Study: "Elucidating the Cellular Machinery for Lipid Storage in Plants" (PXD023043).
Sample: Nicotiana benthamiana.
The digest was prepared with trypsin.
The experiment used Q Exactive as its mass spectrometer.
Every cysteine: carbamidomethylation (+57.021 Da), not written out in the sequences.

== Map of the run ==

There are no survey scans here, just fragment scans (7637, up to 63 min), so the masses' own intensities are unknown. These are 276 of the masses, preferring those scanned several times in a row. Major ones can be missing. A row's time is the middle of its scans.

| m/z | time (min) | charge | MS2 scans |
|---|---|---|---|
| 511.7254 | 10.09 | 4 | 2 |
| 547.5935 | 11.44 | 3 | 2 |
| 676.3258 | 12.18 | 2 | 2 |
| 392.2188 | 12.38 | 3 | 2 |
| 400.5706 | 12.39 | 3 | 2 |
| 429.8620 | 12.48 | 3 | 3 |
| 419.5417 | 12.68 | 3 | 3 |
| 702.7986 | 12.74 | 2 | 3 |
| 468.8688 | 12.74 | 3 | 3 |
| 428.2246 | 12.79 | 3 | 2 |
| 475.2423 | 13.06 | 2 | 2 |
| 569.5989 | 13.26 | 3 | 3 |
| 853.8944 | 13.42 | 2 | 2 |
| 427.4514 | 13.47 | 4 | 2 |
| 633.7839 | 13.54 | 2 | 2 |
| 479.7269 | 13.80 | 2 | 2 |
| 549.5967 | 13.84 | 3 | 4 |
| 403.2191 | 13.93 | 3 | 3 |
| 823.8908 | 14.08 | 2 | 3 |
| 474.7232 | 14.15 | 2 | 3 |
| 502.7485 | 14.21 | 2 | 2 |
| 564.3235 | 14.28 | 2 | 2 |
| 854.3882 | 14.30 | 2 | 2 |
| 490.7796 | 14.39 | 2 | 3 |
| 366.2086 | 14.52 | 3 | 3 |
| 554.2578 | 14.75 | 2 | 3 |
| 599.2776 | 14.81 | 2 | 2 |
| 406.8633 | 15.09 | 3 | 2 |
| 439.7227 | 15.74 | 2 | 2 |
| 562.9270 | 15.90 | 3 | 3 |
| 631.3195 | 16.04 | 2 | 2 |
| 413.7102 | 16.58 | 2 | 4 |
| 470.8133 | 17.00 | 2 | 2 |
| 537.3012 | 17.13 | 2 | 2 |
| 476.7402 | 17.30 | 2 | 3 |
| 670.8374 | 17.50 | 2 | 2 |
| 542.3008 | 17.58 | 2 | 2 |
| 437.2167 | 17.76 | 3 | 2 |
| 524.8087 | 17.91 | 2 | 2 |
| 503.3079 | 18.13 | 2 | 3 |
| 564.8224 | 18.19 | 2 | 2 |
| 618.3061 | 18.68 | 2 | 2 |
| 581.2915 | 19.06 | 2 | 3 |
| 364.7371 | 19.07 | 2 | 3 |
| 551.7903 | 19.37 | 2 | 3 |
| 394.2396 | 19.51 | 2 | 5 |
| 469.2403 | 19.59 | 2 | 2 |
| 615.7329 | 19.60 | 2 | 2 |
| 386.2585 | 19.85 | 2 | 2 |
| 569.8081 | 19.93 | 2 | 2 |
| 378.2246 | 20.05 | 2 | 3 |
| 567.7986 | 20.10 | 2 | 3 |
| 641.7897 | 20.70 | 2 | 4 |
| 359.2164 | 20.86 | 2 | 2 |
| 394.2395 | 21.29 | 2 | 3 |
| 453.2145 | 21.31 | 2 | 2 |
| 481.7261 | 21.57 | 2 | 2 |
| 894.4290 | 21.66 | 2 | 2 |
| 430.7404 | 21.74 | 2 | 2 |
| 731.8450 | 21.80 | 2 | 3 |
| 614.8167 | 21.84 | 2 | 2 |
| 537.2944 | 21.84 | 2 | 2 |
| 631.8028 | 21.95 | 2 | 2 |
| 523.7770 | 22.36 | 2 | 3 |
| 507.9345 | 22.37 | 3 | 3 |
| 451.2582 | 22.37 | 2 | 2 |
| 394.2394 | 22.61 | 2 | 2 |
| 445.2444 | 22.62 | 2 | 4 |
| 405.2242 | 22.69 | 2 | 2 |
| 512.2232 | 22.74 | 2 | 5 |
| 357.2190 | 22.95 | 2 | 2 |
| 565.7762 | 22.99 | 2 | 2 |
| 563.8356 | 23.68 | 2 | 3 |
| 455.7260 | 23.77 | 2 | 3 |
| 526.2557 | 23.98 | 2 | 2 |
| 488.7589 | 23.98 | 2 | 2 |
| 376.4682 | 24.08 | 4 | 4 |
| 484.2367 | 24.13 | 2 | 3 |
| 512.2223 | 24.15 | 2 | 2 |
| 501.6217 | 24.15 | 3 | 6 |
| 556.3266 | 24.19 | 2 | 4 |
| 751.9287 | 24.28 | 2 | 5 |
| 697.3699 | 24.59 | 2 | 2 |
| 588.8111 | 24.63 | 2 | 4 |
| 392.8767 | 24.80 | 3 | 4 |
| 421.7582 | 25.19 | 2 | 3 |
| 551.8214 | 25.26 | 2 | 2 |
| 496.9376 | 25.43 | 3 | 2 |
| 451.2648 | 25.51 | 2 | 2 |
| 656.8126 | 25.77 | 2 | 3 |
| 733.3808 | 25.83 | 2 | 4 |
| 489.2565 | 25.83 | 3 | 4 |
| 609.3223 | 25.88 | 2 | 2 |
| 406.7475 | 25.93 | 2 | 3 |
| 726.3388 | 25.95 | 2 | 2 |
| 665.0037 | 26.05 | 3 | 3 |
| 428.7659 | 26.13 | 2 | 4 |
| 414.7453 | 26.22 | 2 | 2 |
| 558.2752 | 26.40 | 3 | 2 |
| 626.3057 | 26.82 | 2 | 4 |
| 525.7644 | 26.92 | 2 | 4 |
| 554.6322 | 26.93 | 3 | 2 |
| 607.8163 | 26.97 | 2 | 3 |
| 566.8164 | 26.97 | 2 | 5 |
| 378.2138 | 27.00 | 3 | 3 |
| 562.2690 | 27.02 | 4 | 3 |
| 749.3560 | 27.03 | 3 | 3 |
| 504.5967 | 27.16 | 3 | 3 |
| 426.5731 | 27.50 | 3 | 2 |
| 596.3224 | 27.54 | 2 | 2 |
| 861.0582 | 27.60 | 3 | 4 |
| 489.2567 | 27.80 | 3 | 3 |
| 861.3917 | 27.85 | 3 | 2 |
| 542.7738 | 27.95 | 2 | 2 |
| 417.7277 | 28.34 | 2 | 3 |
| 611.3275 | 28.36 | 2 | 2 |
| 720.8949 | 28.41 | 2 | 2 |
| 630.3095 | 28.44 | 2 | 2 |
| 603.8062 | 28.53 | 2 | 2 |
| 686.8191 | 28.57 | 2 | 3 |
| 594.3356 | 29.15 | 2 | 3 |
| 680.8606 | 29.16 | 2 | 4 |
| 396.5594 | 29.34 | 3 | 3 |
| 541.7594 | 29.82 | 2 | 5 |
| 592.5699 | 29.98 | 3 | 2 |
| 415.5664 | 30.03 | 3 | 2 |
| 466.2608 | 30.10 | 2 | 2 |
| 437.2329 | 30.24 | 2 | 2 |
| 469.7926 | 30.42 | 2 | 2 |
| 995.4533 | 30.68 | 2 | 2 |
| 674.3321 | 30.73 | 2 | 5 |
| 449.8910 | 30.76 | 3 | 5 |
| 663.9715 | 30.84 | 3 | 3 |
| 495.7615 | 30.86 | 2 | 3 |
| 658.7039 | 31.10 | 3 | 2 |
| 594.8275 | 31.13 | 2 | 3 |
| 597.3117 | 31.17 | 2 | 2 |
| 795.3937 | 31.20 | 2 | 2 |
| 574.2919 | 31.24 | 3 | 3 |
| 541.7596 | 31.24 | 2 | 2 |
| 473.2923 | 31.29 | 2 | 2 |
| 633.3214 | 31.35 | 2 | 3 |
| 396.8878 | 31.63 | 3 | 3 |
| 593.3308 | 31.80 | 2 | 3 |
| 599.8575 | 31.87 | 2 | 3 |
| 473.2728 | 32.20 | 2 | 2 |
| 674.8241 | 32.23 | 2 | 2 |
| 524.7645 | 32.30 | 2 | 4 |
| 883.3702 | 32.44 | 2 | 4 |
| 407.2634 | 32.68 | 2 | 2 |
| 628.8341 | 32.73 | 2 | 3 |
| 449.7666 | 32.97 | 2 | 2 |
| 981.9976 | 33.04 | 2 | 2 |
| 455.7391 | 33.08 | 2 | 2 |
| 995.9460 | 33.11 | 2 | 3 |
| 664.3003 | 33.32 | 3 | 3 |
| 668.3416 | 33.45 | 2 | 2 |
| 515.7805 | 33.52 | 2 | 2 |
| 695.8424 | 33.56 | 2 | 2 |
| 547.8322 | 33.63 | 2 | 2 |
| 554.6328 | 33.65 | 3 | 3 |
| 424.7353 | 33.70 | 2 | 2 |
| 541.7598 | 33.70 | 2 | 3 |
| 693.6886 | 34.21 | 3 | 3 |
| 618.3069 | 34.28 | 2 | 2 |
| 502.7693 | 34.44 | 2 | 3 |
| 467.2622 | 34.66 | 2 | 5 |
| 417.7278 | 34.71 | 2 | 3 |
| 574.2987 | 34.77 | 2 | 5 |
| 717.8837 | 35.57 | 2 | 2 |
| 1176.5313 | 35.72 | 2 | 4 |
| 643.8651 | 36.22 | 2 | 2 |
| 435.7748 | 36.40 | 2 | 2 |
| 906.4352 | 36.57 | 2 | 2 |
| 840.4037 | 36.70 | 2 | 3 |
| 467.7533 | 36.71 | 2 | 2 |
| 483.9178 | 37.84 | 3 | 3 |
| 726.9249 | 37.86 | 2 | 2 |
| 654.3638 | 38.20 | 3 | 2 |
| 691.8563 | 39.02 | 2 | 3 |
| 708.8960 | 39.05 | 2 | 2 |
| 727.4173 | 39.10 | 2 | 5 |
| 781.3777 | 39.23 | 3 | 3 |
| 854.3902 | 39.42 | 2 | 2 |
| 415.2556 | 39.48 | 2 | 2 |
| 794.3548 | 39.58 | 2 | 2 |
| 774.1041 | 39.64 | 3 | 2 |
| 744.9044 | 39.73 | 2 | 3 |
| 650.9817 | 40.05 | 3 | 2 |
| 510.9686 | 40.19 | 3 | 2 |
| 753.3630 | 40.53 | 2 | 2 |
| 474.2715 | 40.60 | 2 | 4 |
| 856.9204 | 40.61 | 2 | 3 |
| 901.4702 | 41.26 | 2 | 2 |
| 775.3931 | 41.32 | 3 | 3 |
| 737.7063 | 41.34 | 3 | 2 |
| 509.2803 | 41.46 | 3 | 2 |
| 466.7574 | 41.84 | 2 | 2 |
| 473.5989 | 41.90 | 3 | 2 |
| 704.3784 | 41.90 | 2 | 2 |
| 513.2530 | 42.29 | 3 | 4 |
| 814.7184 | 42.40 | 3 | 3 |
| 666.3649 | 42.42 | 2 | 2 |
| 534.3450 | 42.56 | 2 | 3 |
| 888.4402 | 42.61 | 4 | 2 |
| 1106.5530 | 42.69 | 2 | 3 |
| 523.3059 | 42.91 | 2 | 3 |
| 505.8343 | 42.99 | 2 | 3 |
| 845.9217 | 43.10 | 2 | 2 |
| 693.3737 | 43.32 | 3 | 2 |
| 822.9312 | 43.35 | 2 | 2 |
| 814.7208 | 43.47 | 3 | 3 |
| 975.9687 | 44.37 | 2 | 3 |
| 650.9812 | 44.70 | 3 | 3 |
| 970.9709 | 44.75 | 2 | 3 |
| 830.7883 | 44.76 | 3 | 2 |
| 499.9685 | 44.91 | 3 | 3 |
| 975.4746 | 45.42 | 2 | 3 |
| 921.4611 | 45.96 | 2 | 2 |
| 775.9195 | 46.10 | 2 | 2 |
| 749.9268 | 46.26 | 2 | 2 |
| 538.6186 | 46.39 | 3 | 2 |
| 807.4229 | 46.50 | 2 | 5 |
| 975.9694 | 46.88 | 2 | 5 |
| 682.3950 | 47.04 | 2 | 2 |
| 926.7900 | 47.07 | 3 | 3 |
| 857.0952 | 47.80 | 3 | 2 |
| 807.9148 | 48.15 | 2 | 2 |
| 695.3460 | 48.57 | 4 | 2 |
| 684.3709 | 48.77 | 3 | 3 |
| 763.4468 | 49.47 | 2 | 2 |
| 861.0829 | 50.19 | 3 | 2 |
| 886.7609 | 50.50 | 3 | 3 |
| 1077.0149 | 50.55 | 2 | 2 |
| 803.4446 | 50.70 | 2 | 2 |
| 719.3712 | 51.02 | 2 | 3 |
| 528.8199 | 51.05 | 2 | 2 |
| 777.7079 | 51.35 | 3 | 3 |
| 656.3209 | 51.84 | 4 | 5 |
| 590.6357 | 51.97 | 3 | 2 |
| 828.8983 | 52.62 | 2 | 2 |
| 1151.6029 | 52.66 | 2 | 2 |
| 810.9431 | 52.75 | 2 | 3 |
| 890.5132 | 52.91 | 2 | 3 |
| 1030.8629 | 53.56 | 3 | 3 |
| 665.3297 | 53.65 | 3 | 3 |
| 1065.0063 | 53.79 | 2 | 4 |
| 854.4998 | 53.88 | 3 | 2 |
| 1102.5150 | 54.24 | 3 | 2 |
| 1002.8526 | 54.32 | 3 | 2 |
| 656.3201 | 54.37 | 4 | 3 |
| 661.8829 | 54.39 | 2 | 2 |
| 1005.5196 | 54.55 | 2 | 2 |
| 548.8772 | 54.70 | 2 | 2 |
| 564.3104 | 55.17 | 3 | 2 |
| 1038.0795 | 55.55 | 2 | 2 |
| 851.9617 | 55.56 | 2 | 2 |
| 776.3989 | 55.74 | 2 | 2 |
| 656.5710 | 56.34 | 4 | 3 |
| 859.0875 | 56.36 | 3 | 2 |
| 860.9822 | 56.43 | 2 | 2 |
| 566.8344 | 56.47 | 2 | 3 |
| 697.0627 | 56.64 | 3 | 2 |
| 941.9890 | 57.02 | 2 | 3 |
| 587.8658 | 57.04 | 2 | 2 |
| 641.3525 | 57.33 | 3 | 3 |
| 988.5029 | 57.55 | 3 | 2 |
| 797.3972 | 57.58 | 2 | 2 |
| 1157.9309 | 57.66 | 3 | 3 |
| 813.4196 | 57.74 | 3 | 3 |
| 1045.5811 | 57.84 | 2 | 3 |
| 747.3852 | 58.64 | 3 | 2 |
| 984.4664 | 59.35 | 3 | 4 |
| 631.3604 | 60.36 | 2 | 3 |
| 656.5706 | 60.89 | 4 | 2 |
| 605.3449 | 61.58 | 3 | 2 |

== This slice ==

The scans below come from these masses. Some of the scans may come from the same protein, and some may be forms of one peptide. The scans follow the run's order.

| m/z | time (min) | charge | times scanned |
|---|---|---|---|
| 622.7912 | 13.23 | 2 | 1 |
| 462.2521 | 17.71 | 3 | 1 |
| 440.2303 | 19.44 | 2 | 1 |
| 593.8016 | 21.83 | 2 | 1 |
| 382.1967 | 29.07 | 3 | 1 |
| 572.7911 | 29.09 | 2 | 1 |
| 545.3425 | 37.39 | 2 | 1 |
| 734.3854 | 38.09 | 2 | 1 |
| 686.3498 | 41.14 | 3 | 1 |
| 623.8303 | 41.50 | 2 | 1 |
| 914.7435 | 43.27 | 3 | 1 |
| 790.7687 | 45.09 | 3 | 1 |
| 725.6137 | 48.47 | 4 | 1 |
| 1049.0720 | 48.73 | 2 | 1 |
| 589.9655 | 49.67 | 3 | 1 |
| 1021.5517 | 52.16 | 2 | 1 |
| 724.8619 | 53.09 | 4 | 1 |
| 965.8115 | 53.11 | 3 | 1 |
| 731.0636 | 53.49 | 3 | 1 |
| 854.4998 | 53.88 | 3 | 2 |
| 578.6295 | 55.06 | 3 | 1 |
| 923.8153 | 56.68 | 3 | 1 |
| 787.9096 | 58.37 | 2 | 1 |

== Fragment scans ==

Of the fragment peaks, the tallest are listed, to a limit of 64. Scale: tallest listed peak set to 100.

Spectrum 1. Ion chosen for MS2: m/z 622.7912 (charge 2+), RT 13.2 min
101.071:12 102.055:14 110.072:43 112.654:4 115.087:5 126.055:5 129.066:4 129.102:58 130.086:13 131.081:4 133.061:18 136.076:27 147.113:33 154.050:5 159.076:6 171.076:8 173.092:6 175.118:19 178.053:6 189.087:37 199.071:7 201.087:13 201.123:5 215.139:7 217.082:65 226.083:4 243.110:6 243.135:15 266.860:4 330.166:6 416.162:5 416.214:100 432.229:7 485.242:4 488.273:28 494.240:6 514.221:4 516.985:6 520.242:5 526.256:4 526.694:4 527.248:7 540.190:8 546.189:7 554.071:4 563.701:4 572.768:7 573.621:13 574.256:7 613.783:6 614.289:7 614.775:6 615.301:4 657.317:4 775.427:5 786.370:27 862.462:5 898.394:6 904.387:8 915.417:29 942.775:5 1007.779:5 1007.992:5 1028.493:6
Fragment ions: 147.11 -> y1, 416.21 -> y4, 786.37 -> y7, 915.42 -> y8, 1028.49 -> y9, 217.08 -> b2, 330.17 -> b3, 129.10 -> y1-H2O, 130.09 -> y1-NH3, 526.26 -> y5-H2O, 527.25 -> y5-NH3, 898.39 -> y8-NH3, 199.07 -> b2-H2O, 189.09 -> a2, 613.78 -> precursor-H2O^2+, 215.14 -> int(EI-CO), 243.11 -> int(NQ), 243.14 -> int(EI), 101.07 -> imm(Q), 102.06 -> imm(E), 614.29 -> precursor-H2O^2+ M+1
Shortlist:
* SEIENQQPGDK | strong, 90%

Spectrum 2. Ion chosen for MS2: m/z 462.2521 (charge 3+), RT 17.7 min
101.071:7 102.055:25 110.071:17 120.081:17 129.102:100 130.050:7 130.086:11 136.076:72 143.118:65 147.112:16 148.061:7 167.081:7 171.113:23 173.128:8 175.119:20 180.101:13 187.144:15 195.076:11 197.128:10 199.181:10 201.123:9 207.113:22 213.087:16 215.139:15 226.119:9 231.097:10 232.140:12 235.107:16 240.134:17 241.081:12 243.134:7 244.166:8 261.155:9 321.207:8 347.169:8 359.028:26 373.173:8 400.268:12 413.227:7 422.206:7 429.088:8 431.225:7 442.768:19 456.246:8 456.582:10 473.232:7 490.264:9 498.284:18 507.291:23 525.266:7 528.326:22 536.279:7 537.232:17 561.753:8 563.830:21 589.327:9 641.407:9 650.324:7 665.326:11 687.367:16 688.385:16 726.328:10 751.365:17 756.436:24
Fragment ions: 147.11 -> y1, 244.17 -> y2, 400.27 -> y3, 528.33 -> y4, 641.41 -> y5, 321.21 -> y5^2+, 756.44 -> y6, 442.77 -> y7^2+, 507.29 -> y8^2+, 563.83 -> y9^2+, 129.10 -> y1-H2O, 130.09 -> y1-NH3, 498.28 -> y8-H2O^2+, 241.08 -> b2-H2O, 726.33 -> b6-H2O, 102.06 -> a1, 231.10 -> a2, 456.25 -> precursor-H2O^3+, 456.58 -> precursor-NH3^3+, 373.17 -> int(EKD), 101.07 -> imm(Q)
Shortlist:
* EEIEKDIQRPK | very strong, 99%

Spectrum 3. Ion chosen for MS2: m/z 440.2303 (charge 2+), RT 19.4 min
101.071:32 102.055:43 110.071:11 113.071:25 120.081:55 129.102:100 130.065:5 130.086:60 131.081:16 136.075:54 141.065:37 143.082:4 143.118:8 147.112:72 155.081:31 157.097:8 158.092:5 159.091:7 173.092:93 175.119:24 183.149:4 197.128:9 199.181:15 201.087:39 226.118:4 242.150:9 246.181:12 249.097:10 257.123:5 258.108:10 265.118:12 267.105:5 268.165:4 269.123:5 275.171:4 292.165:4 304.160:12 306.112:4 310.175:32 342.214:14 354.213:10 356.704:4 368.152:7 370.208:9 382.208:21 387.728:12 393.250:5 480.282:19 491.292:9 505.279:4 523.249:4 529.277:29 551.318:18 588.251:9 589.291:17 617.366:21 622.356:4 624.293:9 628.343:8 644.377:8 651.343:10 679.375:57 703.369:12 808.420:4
Fragment ions: 147.11 -> y1, 310.18 -> y2, 480.28 -> y4, 551.32 -> y5, 622.36 -> y6, 679.38 -> y7, 808.42 -> y8, 201.09 -> b2, 258.11 -> b3, 129.10 -> y1-H2O, 130.09 -> y1-NH3, 292.17 -> y2-H2O, 173.09 -> a2, 242.15 -> int(AGL), 257.12 -> int(GAAG), 102.06 -> imm(E), 136.08 -> imm(Y)
Shortlist:
* AEGAAGLYK | very strong, 99%

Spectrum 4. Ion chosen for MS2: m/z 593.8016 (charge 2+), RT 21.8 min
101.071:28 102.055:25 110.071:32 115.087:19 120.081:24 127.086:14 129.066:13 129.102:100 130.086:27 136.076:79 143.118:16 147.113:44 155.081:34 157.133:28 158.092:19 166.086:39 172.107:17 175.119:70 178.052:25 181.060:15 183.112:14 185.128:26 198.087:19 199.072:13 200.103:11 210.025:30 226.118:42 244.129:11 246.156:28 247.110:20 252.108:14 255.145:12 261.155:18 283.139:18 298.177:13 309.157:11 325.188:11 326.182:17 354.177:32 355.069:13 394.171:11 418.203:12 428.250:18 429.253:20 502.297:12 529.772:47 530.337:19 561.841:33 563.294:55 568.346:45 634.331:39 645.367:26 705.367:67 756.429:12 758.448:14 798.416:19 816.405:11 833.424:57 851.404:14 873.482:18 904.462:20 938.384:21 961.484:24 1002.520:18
Fragment ions: 175.12 -> y1, 563.29 -> y5, 634.33 -> y6, 705.37 -> y7, 833.42 -> y8, 904.46 -> y9, 961.48 -> y10, 529.77 -> y11^2+, 129.07 -> b2, 226.12 -> b3, 283.14 -> b4, 354.18 -> b5, 158.09 -> y1-NH3, 309.16 -> y6-NH3^2+, 816.41 -> y8-NH3, 101.07 -> a2, 255.15 -> a4, 326.18 -> a5, 120.08 -> imm(F)
Shortlist:
* AGPGAQAAPSGFR | very strong, 99%
Probable second peptide in the scan: LAEDIDGAVKR, charge 2, m/z 593.82; its peaks: 185.13 -> b2, 530.34 -> y5, 645.37 -> y6, 758.45 -> y7, 873.48 -> y8, 1002.52 -> y9

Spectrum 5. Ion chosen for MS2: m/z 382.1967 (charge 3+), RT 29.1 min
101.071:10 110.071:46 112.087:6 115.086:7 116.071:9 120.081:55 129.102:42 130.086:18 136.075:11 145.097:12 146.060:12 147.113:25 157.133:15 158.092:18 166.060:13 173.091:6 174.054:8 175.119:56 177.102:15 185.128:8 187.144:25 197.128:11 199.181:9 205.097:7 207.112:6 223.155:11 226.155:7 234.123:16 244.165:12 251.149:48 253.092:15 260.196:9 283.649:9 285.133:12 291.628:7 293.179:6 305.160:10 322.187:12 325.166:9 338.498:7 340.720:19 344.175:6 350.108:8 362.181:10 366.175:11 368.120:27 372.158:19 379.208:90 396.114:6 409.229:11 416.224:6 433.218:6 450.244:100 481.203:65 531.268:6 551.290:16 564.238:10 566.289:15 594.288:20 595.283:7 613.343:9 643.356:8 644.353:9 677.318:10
Fragment ions: 175.12 -> y1, 322.19 -> y2, 379.21 -> y3, 450.24 -> y4, 551.29 -> y5, 251.15 -> b2, 366.18 -> b3, 481.20 -> b4, 594.29 -> b5, 158.09 -> y1-NH3, 305.16 -> y2-NH3, 362.18 -> y3-NH3, 433.22 -> y4-NH3, 677.32 -> b6-H2O, 223.16 -> a2, 566.29 -> a5, 145.10 -> int(TA-CO), 173.09 -> int(TA), 177.10 -> int(GF-CO), 205.10 -> int(GF), 253.09 -> int(HD), 368.12 -> int(HDD), 110.07 -> imm(H), 112.09 -> imm(R-NH3), 120.08 -> imm(F)
Shortlist:
* LHDDLTAGFR | very strong, 99%

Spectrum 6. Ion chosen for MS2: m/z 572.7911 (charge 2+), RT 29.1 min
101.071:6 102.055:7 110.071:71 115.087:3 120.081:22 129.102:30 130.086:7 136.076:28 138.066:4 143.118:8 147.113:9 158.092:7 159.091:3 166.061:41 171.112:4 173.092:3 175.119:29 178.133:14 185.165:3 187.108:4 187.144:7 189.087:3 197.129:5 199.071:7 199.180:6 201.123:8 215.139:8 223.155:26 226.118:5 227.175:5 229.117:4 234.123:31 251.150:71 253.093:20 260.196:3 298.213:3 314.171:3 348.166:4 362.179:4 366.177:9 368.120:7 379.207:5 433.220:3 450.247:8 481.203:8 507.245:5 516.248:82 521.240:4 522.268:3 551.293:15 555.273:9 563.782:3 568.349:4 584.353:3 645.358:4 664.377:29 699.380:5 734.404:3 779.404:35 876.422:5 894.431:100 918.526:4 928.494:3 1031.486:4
The same neutral mass as scan 5, in a different charge state and at about the same time. Shared peaks include scan 5's b2, b3, b4, y1, y3, y4 and y5.
Fragment ions: 175.12 -> y1, 379.21 -> y3, 450.25 -> y4, 551.29 -> y5, 664.38 -> y6, 779.40 -> y7, 894.43 -> y8, 1031.49 -> y9, 516.25 -> y9^2+, 251.15 -> b2, 366.18 -> b3, 481.20 -> b4, 158.09 -> y1-NH3, 362.18 -> y3-NH3, 433.22 -> y4-NH3, 876.42 -> y8-H2O, 507.25 -> y9-H2O^2+, 223.16 -> a2, 563.78 -> precursor-H2O^2+, 173.09 -> int(TA), 187.14 -> int(LT-CO), 197.13 -> int(LT-H2O), 201.12 -> int(DL-CO), 215.14 -> int(LT), 229.12 -> int(DL), 253.09 -> int(HD), 368.12 -> int(HDD), 110.07 -> imm(H), 120.08 -> imm(F)
Shortlist:
* LHDDLTAGFR | very strong, 99%

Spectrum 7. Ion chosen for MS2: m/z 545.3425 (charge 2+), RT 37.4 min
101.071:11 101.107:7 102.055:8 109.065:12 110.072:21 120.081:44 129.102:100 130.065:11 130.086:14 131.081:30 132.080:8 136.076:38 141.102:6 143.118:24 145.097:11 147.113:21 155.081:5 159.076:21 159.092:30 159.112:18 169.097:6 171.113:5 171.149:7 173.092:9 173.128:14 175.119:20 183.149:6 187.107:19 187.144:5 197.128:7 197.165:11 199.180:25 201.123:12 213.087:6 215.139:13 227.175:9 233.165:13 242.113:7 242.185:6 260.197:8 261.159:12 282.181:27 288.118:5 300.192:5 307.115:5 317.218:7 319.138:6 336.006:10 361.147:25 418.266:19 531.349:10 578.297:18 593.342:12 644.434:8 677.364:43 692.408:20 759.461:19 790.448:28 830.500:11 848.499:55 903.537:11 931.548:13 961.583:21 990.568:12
Fragment ions: 175.12 -> y1, 593.34 -> y5, 692.41 -> y6, 848.50 -> y8, 961.58 -> y9, 242.19 -> b2, 282.18 -> b3-NH3, 101.11 -> a1, 120.08 -> imm(F)
Shortlist:
* KIGVVGLFTR | very strong, 99%

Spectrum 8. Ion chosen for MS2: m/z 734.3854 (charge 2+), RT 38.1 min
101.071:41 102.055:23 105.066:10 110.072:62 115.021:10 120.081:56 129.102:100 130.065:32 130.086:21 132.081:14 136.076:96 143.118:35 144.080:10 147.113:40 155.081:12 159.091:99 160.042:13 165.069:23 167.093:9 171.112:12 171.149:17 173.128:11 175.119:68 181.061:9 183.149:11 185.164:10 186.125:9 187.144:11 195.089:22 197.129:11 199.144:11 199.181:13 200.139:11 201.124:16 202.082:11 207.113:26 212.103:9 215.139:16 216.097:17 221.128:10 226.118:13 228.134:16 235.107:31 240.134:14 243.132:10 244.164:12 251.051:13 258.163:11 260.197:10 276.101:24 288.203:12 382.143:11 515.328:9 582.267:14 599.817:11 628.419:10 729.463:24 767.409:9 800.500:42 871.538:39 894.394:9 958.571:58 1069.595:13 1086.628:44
Fragment ions: 175.12 -> y1, 288.20 -> y2, 515.33 -> y4, 628.42 -> y5, 729.46 -> y6, 800.50 -> y7, 871.54 -> y8, 958.57 -> y9, 1086.63 -> y10, 235.11 -> b2, 382.14 -> b3, 1069.60 -> y10-NH3, 207.11 -> a2, 101.07 -> imm(Q), 136.08 -> imm(Y)
Shortlist:
* AYM[Oxidation]QSAATLNLLR | very strong, 99%

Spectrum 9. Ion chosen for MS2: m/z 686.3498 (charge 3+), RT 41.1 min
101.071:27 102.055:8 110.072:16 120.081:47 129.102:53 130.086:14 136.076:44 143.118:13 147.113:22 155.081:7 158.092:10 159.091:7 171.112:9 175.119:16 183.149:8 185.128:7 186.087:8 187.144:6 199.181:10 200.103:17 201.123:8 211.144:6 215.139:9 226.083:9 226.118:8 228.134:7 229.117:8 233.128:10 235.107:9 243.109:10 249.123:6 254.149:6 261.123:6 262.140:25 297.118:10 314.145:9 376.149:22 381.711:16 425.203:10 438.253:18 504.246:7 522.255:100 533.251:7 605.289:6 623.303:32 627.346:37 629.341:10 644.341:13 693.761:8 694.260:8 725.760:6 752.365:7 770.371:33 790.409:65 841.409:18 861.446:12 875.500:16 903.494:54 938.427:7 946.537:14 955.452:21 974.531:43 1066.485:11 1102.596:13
Fragment ions: 147.11 -> y1, 262.14 -> y2, 425.20 -> y3, 522.26 -> y4, 623.30 -> y5, 770.37 -> y6, 841.41 -> y7, 955.45 -> y8, 627.35 -> b5, 790.41 -> b6, 903.49 -> b7, 974.53 -> b8, 1102.60 -> b9, 644.34 -> b11^2+, 129.10 -> y1-H2O, 130.09 -> y1-NH3, 504.25 -> y4-H2O, 605.29 -> y5-H2O, 752.37 -> y6-H2O, 938.43 -> y8-NH3, 1066.49 -> y9-NH3, 533.25 -> y9-H2O^2+, 199.18 -> a2, 875.50 -> a7, 946.54 -> a8, 158.09 -> int(NA-CO), 185.13 -> int(LA), 186.09 -> int(NA), 200.10 -> int(AQ), 233.13 -> int(PY-CO), 243.11 -> int(QN), 249.12 -> int(FT), 261.12 -> int(PY), 314.15 -> int(AQN), 376.15 -> int(PYD), 101.07 -> imm(Q), 102.06 -> imm(E), 120.08 -> imm(F), 136.08 -> imm(Y)
Shortlist:
* LLREDYLAQNAFTPYDK | very strong, 99%

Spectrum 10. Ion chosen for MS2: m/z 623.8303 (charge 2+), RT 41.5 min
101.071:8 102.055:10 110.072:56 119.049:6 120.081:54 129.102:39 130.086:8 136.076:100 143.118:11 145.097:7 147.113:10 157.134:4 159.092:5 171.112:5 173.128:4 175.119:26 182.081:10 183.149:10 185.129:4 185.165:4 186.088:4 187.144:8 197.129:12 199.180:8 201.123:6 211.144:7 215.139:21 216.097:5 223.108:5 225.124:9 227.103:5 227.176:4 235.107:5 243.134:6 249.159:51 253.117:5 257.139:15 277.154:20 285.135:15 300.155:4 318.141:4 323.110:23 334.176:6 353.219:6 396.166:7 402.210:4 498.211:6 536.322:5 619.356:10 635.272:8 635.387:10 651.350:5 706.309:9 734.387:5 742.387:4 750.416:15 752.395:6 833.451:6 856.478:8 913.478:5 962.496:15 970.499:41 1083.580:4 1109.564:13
Fragment ions: 175.12 -> y1, 536.32 -> y4, 635.39 -> y5, 750.42 -> y6, 913.48 -> y7, 970.50 -> y8, 1083.58 -> y9, 277.15 -> b2, 334.18 -> b3, 249.16 -> a2, 136.08 -> imm(Y)
Shortlist:
* YLGYDVVYVR | strong, 90%

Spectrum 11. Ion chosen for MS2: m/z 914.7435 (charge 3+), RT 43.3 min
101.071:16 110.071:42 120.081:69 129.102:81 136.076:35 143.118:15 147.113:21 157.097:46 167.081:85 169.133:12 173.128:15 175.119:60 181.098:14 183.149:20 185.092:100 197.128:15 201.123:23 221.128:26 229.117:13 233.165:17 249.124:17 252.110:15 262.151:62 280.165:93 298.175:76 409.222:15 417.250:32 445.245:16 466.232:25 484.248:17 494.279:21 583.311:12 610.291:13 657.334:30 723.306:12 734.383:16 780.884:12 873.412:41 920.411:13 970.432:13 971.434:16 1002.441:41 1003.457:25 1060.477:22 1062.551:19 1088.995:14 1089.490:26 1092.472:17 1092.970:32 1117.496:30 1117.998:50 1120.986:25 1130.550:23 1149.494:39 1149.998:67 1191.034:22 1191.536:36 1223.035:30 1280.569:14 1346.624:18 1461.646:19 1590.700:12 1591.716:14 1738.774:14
Fragment ions: 175.12 -> y1, 494.28 -> y4, 657.33 -> y5, 873.41 -> y7, 1002.44 -> y8, 1130.55 -> y9, 1346.62 -> y11, 1461.65 -> y12, 1590.70 -> y13, 970.43 -> y16^2+, 1092.47 -> y18^2+, 1120.99 -> y19^2+, 1149.49 -> y20^2+, 1223.04 -> y21^2+, 185.09 -> b2, 298.18 -> b3, 445.25 -> b4, 1060.48 -> y18-CH4SO^2+, 1117.50 -> y20-CH4SO^2+, 1191.03 -> y21-CH4SO^2+, 167.08 -> b2-H2O, 280.17 -> b3-H2O, 484.25 -> b5-H2O, 157.10 -> a2, 417.25 -> a4, 173.13 -> int(SL-CO), 201.12 -> int(SL), 221.13 -> int(TF-CO), 249.12 -> int(TF), 723.31 -> int(PM[Oxidation]TTFE), 120.08 -> imm(F), 136.08 -> imm(Y), 1092.97 -> y18^2+ M+1, 1118.00 -> y20-CH4SO^2+ M+1, 1150.00 -> y20^2+ M+1, 1191.54 -> y21-CH4SO^2+ M+1, 1591.72 -> y13 M+1
Shortlist:
* PSLFGGPM[Oxidation]TTFEDSEKESEYGYVR | very strong, 99%

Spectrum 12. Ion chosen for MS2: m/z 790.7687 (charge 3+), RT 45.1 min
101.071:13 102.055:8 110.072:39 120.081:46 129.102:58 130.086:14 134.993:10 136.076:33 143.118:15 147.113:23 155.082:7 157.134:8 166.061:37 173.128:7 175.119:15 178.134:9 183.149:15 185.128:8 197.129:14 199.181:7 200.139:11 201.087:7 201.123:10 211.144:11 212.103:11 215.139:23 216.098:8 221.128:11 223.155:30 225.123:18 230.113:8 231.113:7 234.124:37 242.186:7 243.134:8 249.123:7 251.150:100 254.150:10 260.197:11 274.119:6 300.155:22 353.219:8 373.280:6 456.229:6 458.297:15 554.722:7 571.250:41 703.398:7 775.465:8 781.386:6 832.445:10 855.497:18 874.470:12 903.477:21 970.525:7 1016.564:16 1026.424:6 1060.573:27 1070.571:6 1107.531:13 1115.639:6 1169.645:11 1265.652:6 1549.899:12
Fragment ions: 147.11 -> y1, 260.20 -> y2, 373.28 -> y3, 855.50 -> y8, 970.53 -> y9, 1169.65 -> y11, 1549.90 -> y15, 1060.57 -> y21^2+, 251.15 -> b2, 129.10 -> y1-H2O, 130.09 -> y1-NH3, 242.19 -> y2-H2O, 223.16 -> a2, 212.10 -> int(PGG), 571.25 -> int(PGGPFD), 101.07 -> imm(Q), 110.07 -> imm(H), 120.08 -> imm(F)
Shortlist:
* LHPGGPFDPLGLAKDPDQAAILK | strong, 90%

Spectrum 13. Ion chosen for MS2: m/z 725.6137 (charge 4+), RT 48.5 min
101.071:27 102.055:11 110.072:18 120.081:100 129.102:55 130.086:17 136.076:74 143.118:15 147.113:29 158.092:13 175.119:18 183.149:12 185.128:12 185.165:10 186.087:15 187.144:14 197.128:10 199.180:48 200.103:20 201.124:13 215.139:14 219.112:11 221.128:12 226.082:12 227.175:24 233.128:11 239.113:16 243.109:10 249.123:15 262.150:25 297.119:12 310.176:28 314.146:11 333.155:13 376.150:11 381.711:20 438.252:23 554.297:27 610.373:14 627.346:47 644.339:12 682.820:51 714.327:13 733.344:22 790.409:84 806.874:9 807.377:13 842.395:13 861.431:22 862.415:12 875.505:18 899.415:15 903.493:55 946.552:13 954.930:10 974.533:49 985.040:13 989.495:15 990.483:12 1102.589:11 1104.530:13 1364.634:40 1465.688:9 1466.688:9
Against scan 9, the neutral mass is about 842.40 Da heavier. The peaks in common include scan 9's b5, b6, b7, b8, b9, b11^2+ and y1. Moved by the same mass: that scan's y4 to 1364.63 (y10 here), y5 to 1465.69 (y11 here).
Fragment ions: 147.11 -> y1, 310.18 -> y2, 554.30 -> y4, 714.33 -> y5, 989.50 -> y7, 1364.63 -> y10, 682.82 -> y10^2+, 1465.69 -> y11, 733.34 -> y11^2+, 806.87 -> y12^2+, 842.40 -> y13^2+, 899.42 -> y14^2+, 227.18 -> b2, 627.35 -> b5, 790.41 -> b6, 903.49 -> b7, 974.53 -> b8, 1102.59 -> b9, 644.34 -> b11^2+, 129.10 -> y1-H2O, 130.09 -> y1-NH3, 954.93 -> y15-NH3^2+, 199.18 -> a2, 158.09 -> int(NA-CO), 185.13 -> int(LA), 186.09 -> int(NA), 200.10 -> int(AQ), 219.11 -> int(AF), 221.13 -> int(FT-CO), 243.11 -> int(QN), 249.12 -> int(FT), 314.15 -> int(AQN), 333.16 -> int(NAF), 376.15 -> int(PYD), 101.07 -> imm(Q), 102.06 -> imm(E), 120.08 -> imm(F), 136.08 -> imm(Y), 807.38 -> y12^2+ M+1, 1466.69 -> y11 M+1
Shortlist:
* LLREDYLAQNAFTPYDKFCPFYK | strong, 90%

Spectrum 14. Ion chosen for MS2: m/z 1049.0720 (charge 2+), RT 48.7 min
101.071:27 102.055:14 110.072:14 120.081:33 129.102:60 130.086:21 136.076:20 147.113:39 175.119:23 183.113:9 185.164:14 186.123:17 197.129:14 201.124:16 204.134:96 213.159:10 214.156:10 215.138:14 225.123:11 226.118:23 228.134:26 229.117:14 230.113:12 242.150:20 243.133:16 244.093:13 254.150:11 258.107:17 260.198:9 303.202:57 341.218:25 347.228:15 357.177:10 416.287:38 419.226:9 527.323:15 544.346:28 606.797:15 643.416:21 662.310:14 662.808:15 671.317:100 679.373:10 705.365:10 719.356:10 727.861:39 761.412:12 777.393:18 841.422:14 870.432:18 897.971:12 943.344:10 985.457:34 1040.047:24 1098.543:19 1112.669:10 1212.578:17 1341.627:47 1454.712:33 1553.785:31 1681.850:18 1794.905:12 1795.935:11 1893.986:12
Fragment ions: 147.11 -> y1, 204.13 -> y2, 303.20 -> y3, 416.29 -> y4, 544.35 -> y5, 643.42 -> y6, 1112.67 -> y10, 229.12 -> b2, 870.43 -> b7, 985.46 -> b8, 1098.54 -> b9, 1212.58 -> b10, 606.80 -> b10^2+, 1341.63 -> b11, 671.32 -> b11^2+, 1454.71 -> b12, 727.86 -> b12^2+, 1553.79 -> b13, 777.39 -> b13^2+, 1681.85 -> b14, 841.42 -> b14^2+, 897.97 -> b15^2+, 1893.99 -> b16, 129.10 -> y1-H2O, 130.09 -> y1-NH3, 186.12 -> y2-H2O, 527.32 -> y5-NH3, 662.31 -> b11-H2O^2+, 662.81 -> b11-NH3^2+, 102.06 -> a1, 201.12 -> a2, 185.16 -> int(VL-CO), 213.16 -> int(VL), 214.16 -> int(LQ-CO), 215.14 -> int(EI-CO), 225.12 -> int(EI-H2O), 228.13 -> int(LN), 242.15 -> int(LQ), 243.13 -> int(EI), 244.09 -> int(NE), 341.22 -> int(VLQ), 357.18 -> int(LNE), 101.07 -> imm(Q)
Shortlist:
* EVLQREDDLNEIVQLVGK | strong, 90%

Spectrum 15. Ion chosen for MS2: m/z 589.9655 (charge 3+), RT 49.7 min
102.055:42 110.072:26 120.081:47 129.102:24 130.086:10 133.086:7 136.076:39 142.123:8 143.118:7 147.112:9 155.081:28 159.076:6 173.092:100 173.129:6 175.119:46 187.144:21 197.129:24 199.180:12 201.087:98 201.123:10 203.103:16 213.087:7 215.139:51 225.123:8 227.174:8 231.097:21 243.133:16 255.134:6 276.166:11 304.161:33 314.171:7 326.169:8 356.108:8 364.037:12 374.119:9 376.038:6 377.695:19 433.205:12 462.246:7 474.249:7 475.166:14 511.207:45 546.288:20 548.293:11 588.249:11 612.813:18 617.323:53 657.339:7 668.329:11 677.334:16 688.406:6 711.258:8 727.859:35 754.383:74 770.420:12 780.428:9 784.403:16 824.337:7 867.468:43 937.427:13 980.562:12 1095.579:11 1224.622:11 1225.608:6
Fragment ions: 175.12 -> y1, 304.16 -> y2, 433.21 -> y3, 546.29 -> y4, 617.32 -> y5, 754.38 -> y6, 377.70 -> y6^2+, 867.47 -> y7, 1095.58 -> y9, 548.29 -> y9^2+, 1224.62 -> y10, 612.81 -> y10^2+, 677.33 -> y11^2+, 727.86 -> y12^2+, 784.40 -> y13^2+, 201.09 -> b2, 314.17 -> b3, 668.33 -> y11-H2O^2+, 173.09 -> a2, 187.14 -> int(LT-CO), 197.13 -> int(LT-H2O), 199.18 -> int(IL-CO), 203.10 -> int(TE-CO), 213.09 -> int(TE-H2O), 215.14 -> int(LT), 225.12 -> int(EL-H2O), 227.17 -> int(IL), 231.10 -> int(TE), 243.13 -> int(EL), 356.11 -> int(EED-H2O), 374.12 -> int(EED), 475.17 -> int(TEED), 102.06 -> imm(E), 110.07 -> imm(H)
Shortlist:
* AELTEEDILHAIEER | very strong, 99%

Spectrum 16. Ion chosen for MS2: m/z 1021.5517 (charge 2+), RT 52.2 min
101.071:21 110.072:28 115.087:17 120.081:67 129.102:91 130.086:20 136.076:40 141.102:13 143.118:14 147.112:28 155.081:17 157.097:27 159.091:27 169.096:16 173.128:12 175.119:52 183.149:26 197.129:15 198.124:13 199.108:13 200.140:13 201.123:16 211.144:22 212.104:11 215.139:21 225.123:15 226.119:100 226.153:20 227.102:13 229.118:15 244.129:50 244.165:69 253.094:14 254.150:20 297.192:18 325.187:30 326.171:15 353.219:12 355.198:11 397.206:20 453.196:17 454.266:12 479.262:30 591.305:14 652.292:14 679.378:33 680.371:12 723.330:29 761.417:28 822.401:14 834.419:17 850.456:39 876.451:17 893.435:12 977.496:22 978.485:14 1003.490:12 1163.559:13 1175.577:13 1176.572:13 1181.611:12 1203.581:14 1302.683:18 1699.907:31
Fragment ions: 147.11 -> y1, 244.17 -> y2, 834.42 -> y6, 1699.91 -> y14, 850.46 -> y14^2+, 157.10 -> b2, 244.13 -> b3, 130.09 -> y1-NH3, 226.15 -> y2-H2O, 355.20 -> y3-NH3, 226.12 -> b3-H2O, 325.19 -> b4-H2O, 129.10 -> a2, 141.10 -> int(PA-CO), 169.10 -> int(PA), 197.13 -> int(VP), 201.12 -> int(LD-CO), 229.12 -> int(LD), 397.21 -> int(PALD), 101.07 -> imm(Q), 120.08 -> imm(F), 159.09 -> imm(W)
Shortlist:
* GVSVPALDKDILWEFQPK | strong, 90%

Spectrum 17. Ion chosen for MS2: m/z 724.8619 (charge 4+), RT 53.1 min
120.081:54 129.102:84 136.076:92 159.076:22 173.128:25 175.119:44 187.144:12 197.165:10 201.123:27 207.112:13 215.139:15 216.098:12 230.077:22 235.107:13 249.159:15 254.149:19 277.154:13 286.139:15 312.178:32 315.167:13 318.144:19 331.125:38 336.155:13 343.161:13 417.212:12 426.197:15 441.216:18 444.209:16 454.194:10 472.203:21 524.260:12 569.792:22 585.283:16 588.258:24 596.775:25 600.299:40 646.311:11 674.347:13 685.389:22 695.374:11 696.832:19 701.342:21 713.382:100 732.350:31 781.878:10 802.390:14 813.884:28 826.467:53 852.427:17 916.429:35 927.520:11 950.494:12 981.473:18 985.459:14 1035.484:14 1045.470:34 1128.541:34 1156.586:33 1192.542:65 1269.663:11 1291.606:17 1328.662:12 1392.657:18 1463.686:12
Fragment ions: 175.12 -> y1, 312.18 -> y2, 441.22 -> y3, 588.26 -> y4, 701.34 -> y5, 802.39 -> y6, 916.43 -> y7, 1045.47 -> y8, 1192.54 -> y9, 596.78 -> y9^2+, 1291.61 -> y10, 646.31 -> y10^2+, 1392.66 -> y11, 696.83 -> y11^2+, 1463.69 -> y12, 732.35 -> y12^2+, 813.88 -> y13^2+, 1035.48 -> y18^2+, 600.30 -> b6, 713.38 -> b7, 826.47 -> b8, 927.52 -> b9, 1156.59 -> b12, 1269.66 -> b13, 524.26 -> y4-CH4SO, 852.43 -> y7-CH4SO, 981.47 -> y8-CH4SO, 1128.54 -> y9-CH4SO, 1328.66 -> y11-CH4SO, 695.37 -> b7-H2O, 569.79 -> b12-H2O^2+, 685.39 -> a7, 159.08 -> int(TG), 173.13 -> int(TV-CO), 187.14 -> int(LT-CO), 201.12 -> int(TV), 207.11 -> int(YA-CO), 215.14 -> int(LT), 216.10 -> int(NT), 230.08 -> int(GGD), 235.11 -> int(YA), 249.16 -> int(LY-CO), 277.15 -> int(LY), 286.14 -> int(GDL), 318.14 -> int(YAT-H2O), 331.13 -> int(TGGD), 336.16 -> int(YAT), 343.16 -> int(GGDL), 120.08 -> imm(F), 136.08 -> imm(Y)
Shortlist:
* KIGEGDLLTGGDLYATVFENTLM[Oxidation]EHR with an M+1 precursor | very strong, 99%

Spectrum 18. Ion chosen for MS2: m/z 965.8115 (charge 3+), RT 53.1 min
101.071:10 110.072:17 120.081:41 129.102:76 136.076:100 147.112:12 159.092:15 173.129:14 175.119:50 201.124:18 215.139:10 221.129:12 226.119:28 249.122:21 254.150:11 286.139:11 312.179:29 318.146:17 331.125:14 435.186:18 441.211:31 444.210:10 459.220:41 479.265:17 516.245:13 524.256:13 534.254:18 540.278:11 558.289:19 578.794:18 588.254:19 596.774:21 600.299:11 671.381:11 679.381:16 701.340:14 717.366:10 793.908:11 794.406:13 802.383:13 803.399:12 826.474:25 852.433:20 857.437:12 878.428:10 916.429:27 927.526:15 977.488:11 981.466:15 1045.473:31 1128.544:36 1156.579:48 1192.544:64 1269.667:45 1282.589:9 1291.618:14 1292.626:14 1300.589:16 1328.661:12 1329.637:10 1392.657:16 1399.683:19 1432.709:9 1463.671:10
Fragment ions: 175.12 -> y1, 312.18 -> y2, 588.25 -> y4, 701.34 -> y5, 802.38 -> y6, 916.43 -> y7, 1045.47 -> y8, 1192.54 -> y9, 596.77 -> y9^2+, 1291.62 -> y10, 1392.66 -> y11, 1463.67 -> y12, 600.30 -> b6, 826.47 -> b8, 927.53 -> b9, 1156.58 -> b12, 578.79 -> b12^2+, 1269.67 -> b13, 1432.71 -> b14, 852.43 -> b17^2+, 1292.63 -> b24^2+, 524.26 -> y4-CH4SO, 1128.54 -> y9-CH4SO, 1328.66 -> y11-CH4SO, 793.91 -> b16-H2O^2+, 794.41 -> b16-NH3^2+, 173.13 -> int(TV-CO), 201.12 -> int(TV), 215.14 -> int(LT), 286.14 -> int(GDL), 331.13 -> int(TGGD), 110.07 -> imm(H), 120.08 -> imm(F), 136.08 -> imm(Y)
Shortlist:
* KIGEGDLLTGGDLYATVFENTLM[Oxidation]EHR | very strong, 99%

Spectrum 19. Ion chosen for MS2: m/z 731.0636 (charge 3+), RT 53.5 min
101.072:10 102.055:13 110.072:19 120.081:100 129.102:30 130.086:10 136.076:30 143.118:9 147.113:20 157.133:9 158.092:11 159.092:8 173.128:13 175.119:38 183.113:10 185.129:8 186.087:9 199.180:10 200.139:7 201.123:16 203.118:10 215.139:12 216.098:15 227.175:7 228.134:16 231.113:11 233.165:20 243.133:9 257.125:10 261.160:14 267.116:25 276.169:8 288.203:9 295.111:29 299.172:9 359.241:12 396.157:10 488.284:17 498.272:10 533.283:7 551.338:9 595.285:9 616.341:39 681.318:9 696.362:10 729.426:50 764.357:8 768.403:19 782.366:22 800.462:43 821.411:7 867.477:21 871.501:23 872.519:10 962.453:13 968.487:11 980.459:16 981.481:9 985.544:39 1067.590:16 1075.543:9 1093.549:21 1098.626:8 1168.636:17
Fragment ions: 175.12 -> y1, 288.20 -> y2, 359.24 -> y3, 488.28 -> y4, 616.34 -> y5, 729.43 -> y6, 800.46 -> y7, 871.50 -> y8, 985.54 -> y9, 1098.63 -> y10, 201.12 -> b2, 681.32 -> b6, 782.37 -> b7, 980.46 -> b9, 1093.55 -> b10, 696.36 -> b13^2+, 158.09 -> y1-NH3, 183.11 -> b2-H2O, 764.36 -> b7-H2O, 962.45 -> b9-H2O, 1075.54 -> b10-H2O, 173.13 -> a2, 157.13 -> int(AL-CO), 185.13 -> int(AL), 186.09 -> int(NA), 199.18 -> int(IL-CO), 200.14 -> int(LN-CO), 215.14 -> int(TI), 227.18 -> int(IL), 228.13 -> int(LN), 257.13 -> int(NAA), 299.17 -> int(LNA), 101.07 -> imm(Q), 102.06 -> imm(E), 110.07 -> imm(H)
Shortlist:
* LSDDLHTPTILNAALQEALR | very strong, 99%

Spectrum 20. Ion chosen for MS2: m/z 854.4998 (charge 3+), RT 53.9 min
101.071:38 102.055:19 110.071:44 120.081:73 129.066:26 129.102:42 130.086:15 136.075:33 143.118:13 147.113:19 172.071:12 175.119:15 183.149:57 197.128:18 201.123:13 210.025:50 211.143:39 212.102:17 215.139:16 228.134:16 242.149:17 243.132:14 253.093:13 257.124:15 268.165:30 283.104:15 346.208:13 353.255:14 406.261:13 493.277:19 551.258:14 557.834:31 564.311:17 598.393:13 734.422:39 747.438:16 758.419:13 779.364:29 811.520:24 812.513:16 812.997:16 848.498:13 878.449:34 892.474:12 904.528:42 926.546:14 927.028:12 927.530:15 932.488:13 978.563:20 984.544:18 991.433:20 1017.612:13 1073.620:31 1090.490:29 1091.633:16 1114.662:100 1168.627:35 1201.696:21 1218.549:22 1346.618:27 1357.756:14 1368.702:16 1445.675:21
Fragment ions: 147.11 -> y1, 811.52 -> y7, 406.26 -> y7^2+, 926.55 -> y8, 1073.62 -> y9, 1357.76 -> y12, 978.56 -> b10, 1091.63 -> b11, 129.10 -> y1-H2O, 130.09 -> y1-NH3, 904.53 -> b9-NH3, 848.50 -> precursor-H2O^3+, 101.07 -> imm(Q), 102.06 -> imm(E), 120.08 -> imm(F)
Shortlist:
* KPLSVELGPGILGNIFDGIQRPLK | strong, 90%

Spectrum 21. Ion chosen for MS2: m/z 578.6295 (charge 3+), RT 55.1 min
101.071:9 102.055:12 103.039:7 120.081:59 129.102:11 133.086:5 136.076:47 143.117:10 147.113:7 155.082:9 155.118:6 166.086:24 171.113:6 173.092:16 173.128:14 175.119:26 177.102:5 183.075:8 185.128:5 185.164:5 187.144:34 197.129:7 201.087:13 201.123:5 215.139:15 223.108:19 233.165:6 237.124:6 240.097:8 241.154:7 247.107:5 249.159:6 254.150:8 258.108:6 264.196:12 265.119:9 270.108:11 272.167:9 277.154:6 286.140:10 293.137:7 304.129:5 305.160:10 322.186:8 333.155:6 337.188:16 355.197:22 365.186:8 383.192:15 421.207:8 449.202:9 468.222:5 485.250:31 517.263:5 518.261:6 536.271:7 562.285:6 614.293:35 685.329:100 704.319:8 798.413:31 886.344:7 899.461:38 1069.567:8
Fragment ions: 175.12 -> y1, 322.19 -> y2, 485.25 -> y3, 614.29 -> y4, 685.33 -> y5, 798.41 -> y6, 899.46 -> y7, 1069.57 -> y9, 201.09 -> b2, 305.16 -> y2-NH3, 468.22 -> y3-NH3, 183.08 -> b2-H2O, 270.11 -> b3-H2O, 383.19 -> b4-H2O, 704.32 -> b7-H2O, 102.06 -> a1, 173.09 -> a2, 143.12 -> int(GI-CO), 171.11 -> int(GI), 173.13 -> int(SI-CO), 185.13 -> int(IA), 187.14 -> int(IT-CO), 197.13 -> int(IT-H2O), 201.12 -> int(SI), 215.14 -> int(IT), 237.12 -> int(YT-CO), 247.11 -> int(YT-H2O), 249.16 -> int(IY-CO), 265.12 -> int(YT), 277.15 -> int(IY), 120.08 -> imm(F), 136.08 -> imm(Y)
Shortlist:
* EASIYTGITIAEYFR | very strong, 99%

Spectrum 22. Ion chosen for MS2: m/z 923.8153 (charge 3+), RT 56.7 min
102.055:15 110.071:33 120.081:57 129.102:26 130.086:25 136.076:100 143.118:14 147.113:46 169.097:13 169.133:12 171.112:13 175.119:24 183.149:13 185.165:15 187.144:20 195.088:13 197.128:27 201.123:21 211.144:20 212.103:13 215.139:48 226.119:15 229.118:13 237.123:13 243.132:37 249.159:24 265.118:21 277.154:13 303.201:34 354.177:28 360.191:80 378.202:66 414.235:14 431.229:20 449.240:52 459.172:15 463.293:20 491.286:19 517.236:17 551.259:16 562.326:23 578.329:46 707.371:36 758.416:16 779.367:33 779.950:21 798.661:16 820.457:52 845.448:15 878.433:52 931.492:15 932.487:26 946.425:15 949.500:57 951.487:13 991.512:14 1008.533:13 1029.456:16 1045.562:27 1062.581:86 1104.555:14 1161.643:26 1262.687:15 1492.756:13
Fragment ions: 147.11 -> y1, 303.20 -> y3, 578.33 -> y5, 707.37 -> y6, 820.46 -> y7, 949.50 -> y8, 1062.58 -> y9, 1161.64 -> y10, 1262.69 -> y11, 1104.56 -> y20^2+, 215.14 -> b2, 378.20 -> b3, 491.29 -> b4, 562.33 -> b5, 129.10 -> y1-H2O, 130.09 -> y1-NH3, 414.24 -> y4-NH3, 931.49 -> y8-H2O, 1045.56 -> y9-NH3, 197.13 -> b2-H2O, 360.19 -> b3-H2O, 187.14 -> a2, 463.29 -> a4, 169.10 -> int(AP), 201.12 -> int(SL), 226.12 -> int(PAG), 237.12 -> int(TY-CO), 243.13 -> int(LE), 249.16 -> int(YI-CO), 265.12 -> int(TY), 277.15 -> int(YI), 354.18 -> int(PAGQ), 449.24 -> int(TYIA), 517.24 -> int(PAGQY), 102.06 -> imm(E), 120.08 -> imm(F), 136.08 -> imm(Y)
Shortlist:
* ITYIAPAGQYSLNDTVLELEFQGVK | very strong, 99%

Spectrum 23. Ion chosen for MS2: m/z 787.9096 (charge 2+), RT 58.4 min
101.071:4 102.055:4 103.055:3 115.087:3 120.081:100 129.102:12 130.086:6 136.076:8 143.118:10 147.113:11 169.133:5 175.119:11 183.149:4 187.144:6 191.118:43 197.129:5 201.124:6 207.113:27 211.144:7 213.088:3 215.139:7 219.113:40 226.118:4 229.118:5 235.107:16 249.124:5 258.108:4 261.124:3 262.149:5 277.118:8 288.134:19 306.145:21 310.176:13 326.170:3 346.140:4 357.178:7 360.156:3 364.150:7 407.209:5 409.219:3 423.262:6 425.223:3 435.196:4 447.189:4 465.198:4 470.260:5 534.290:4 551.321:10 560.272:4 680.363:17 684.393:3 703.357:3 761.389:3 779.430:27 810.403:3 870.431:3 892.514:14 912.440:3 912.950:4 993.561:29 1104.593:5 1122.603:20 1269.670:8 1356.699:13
Fragment ions: 147.11 -> y1, 310.18 -> y2, 423.26 -> y3, 551.32 -> y4, 680.36 -> y5, 779.43 -> y6, 892.51 -> y7, 993.56 -> y8, 1122.60 -> y9, 1269.67 -> y10, 1356.70 -> y11, 219.11 -> b2, 306.15 -> b3, 129.10 -> y1-H2O, 130.09 -> y1-NH3, 534.29 -> y4-NH3, 1104.59 -> y9-H2O, 288.13 -> b3-H2O, 191.12 -> a2, 187.14 -> int(TI-CO), 197.13 -> int(TI-H2O), 201.12 -> int(VE-CO), 207.11 -> int(SF-CO), 215.14 -> int(TI), 229.12 -> int(VE), 235.11 -> int(SF), 249.12 -> int(FE-CO), 258.11 -> int(EQ), 277.12 -> int(FE), 346.14 -> int(SFE-H2O), 357.18 -> int(VEQ), 364.15 -> int(SFE), 465.20 -> int(SFET), 470.26 -> int(IVEQ), 101.07 -> imm(Q), 102.06 -> imm(E), 120.08 -> imm(F), 136.08 -> imm(Y)
Shortlist:
* FASFETIVEQLYK | very strong, 99%

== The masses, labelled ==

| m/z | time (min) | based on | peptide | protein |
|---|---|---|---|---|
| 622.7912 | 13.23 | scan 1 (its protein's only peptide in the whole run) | SEIENQQPGDK | Serine/threonine-protein kinase fray1 (A0A1S4CNF1) (rests on one peptide) |
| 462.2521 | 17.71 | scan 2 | EEIEKDIQRPK | ATP-dependent Clp protease proteolytic subunit (A0A1U7UYL2) |
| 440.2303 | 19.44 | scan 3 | AEGAAGLYK | a variant or close relative of Mitochondrial phosphate carrier protein 3, mitochondrial (A0A1U7YLZ0) |
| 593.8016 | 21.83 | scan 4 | AGPGAQAAPSGFR | ATP-dependent Clp protease proteolytic subunit (A0A1U7UYL2) |
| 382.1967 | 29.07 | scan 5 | LHDDLTAGFR | V-type proton ATPase catalytic subunit A (A0A1U7W155) |
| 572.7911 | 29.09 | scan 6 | LHDDLTAGFR | V-type proton ATPase catalytic subunit A (A0A1U7W155) |
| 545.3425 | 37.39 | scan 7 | KIGVVGLFTR | Mitochondrial phosphate carrier protein 3, mitochondrial (A0A1U7YLZ0) |
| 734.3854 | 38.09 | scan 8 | AYM[Oxidation]QSAATLNLLR | Phospho-2-dehydro-3-deoxyheptonate aldolase (A0A1U7VXQ8) |
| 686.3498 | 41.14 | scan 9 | LLREDYLAQNAFTPYDK | V-type proton ATPase catalytic subunit A (A0A1U7W155) |
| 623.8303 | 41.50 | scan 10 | YLGYDVVYVR | cysteine--tRNA ligase (A0A1S3YXL2) |
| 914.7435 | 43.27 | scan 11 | PSLFGGPM[Oxidation]TTFEDSEKESEYGYVR | V-type proton ATPase catalytic subunit A (A0A1U7W155) |
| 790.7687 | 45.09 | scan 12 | LHPGGPFDPLGLAKDPDQAAILK | Chlorophyll a-b binding protein, chloroplastic (A0A1U7WVM1) |
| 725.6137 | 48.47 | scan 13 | LLREDYLAQNAFTPYDKFCPFYK | V-type proton ATPase catalytic subunit A (A0A1U7W155) |
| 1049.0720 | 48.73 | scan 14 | EVLQREDDLNEIVQLVGK | V-type proton ATPase catalytic subunit A (A0A1U7W155) |
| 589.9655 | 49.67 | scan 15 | AELTEEDILHAIEER | cysteine--tRNA ligase (A0A1S3YXL2) |
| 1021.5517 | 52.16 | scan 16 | GVSVPALDKDILWEFQPK | V-type proton ATPase catalytic subunit A (A0A1U7W155) |
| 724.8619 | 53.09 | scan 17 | KIGEGDLLTGGDLYATVFENTLM[Oxidation]EHR with an M+1 precursor | V-type proton ATPase catalytic subunit A (A0A1U7W155) |
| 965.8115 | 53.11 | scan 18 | KIGEGDLLTGGDLYATVFENTLM[Oxidation]EHR | V-type proton ATPase catalytic subunit A (A0A1U7W155) |
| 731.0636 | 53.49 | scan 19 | LSDDLHTPTILNAALQEALR | cysteine--tRNA ligase (A0A1S3YXL2) |
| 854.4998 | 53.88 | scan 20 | KPLSVELGPGILGNIFDGIQRPLK | V-type proton ATPase catalytic subunit A (A0A1U7W155) |
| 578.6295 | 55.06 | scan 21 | EASIYTGITIAEYFR | V-type proton ATPase catalytic subunit A (A0A1U7W155) |
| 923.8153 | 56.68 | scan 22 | ITYIAPAGQYSLNDTVLELEFQGVK | a variant or close relative of V-type proton ATPase catalytic subunit A (A0A1U7W155) |
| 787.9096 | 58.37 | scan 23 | FASFETIVEQLYK | a variant or close relative of Mitochondrial phosphate carrier protein 3, mitochondrial (A0A1U7YLZ0) |

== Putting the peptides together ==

- Scans 2 and 4: 2 peptides of ATP-dependent Clp protease proteolytic subunit (LOC104211829, A0A1U7UYL2, Nicotiana sylvestris). These scans cover residues 321-331 and 373-385 of its 385 residues.
- Scans 3, 7 and 23: 3 peptides of Mitochondrial phosphate carrier protein 3, mitochondrial (LOC104246201, A0A1U7YLZ0, Nicotiana sylvestris) or of its close relatives.
- Scans 5, 6, 9, 11, 13, 14, 16, 17, 18, 20, 21 and 22: 10 peptides of V-type proton ATPase catalytic subunit A (LOC104219046, A0A1U7W155, Nicotiana sylvestris) or of its close relatives.
- Scans 10, 15 and 19: 3 peptides of cysteine--tRNA ligase (LOC107780846, A0A1S3YXL2, Nicotiana tabacum). These scans cover residues 62-71, 372-391 and 453-467 of its 556 residues.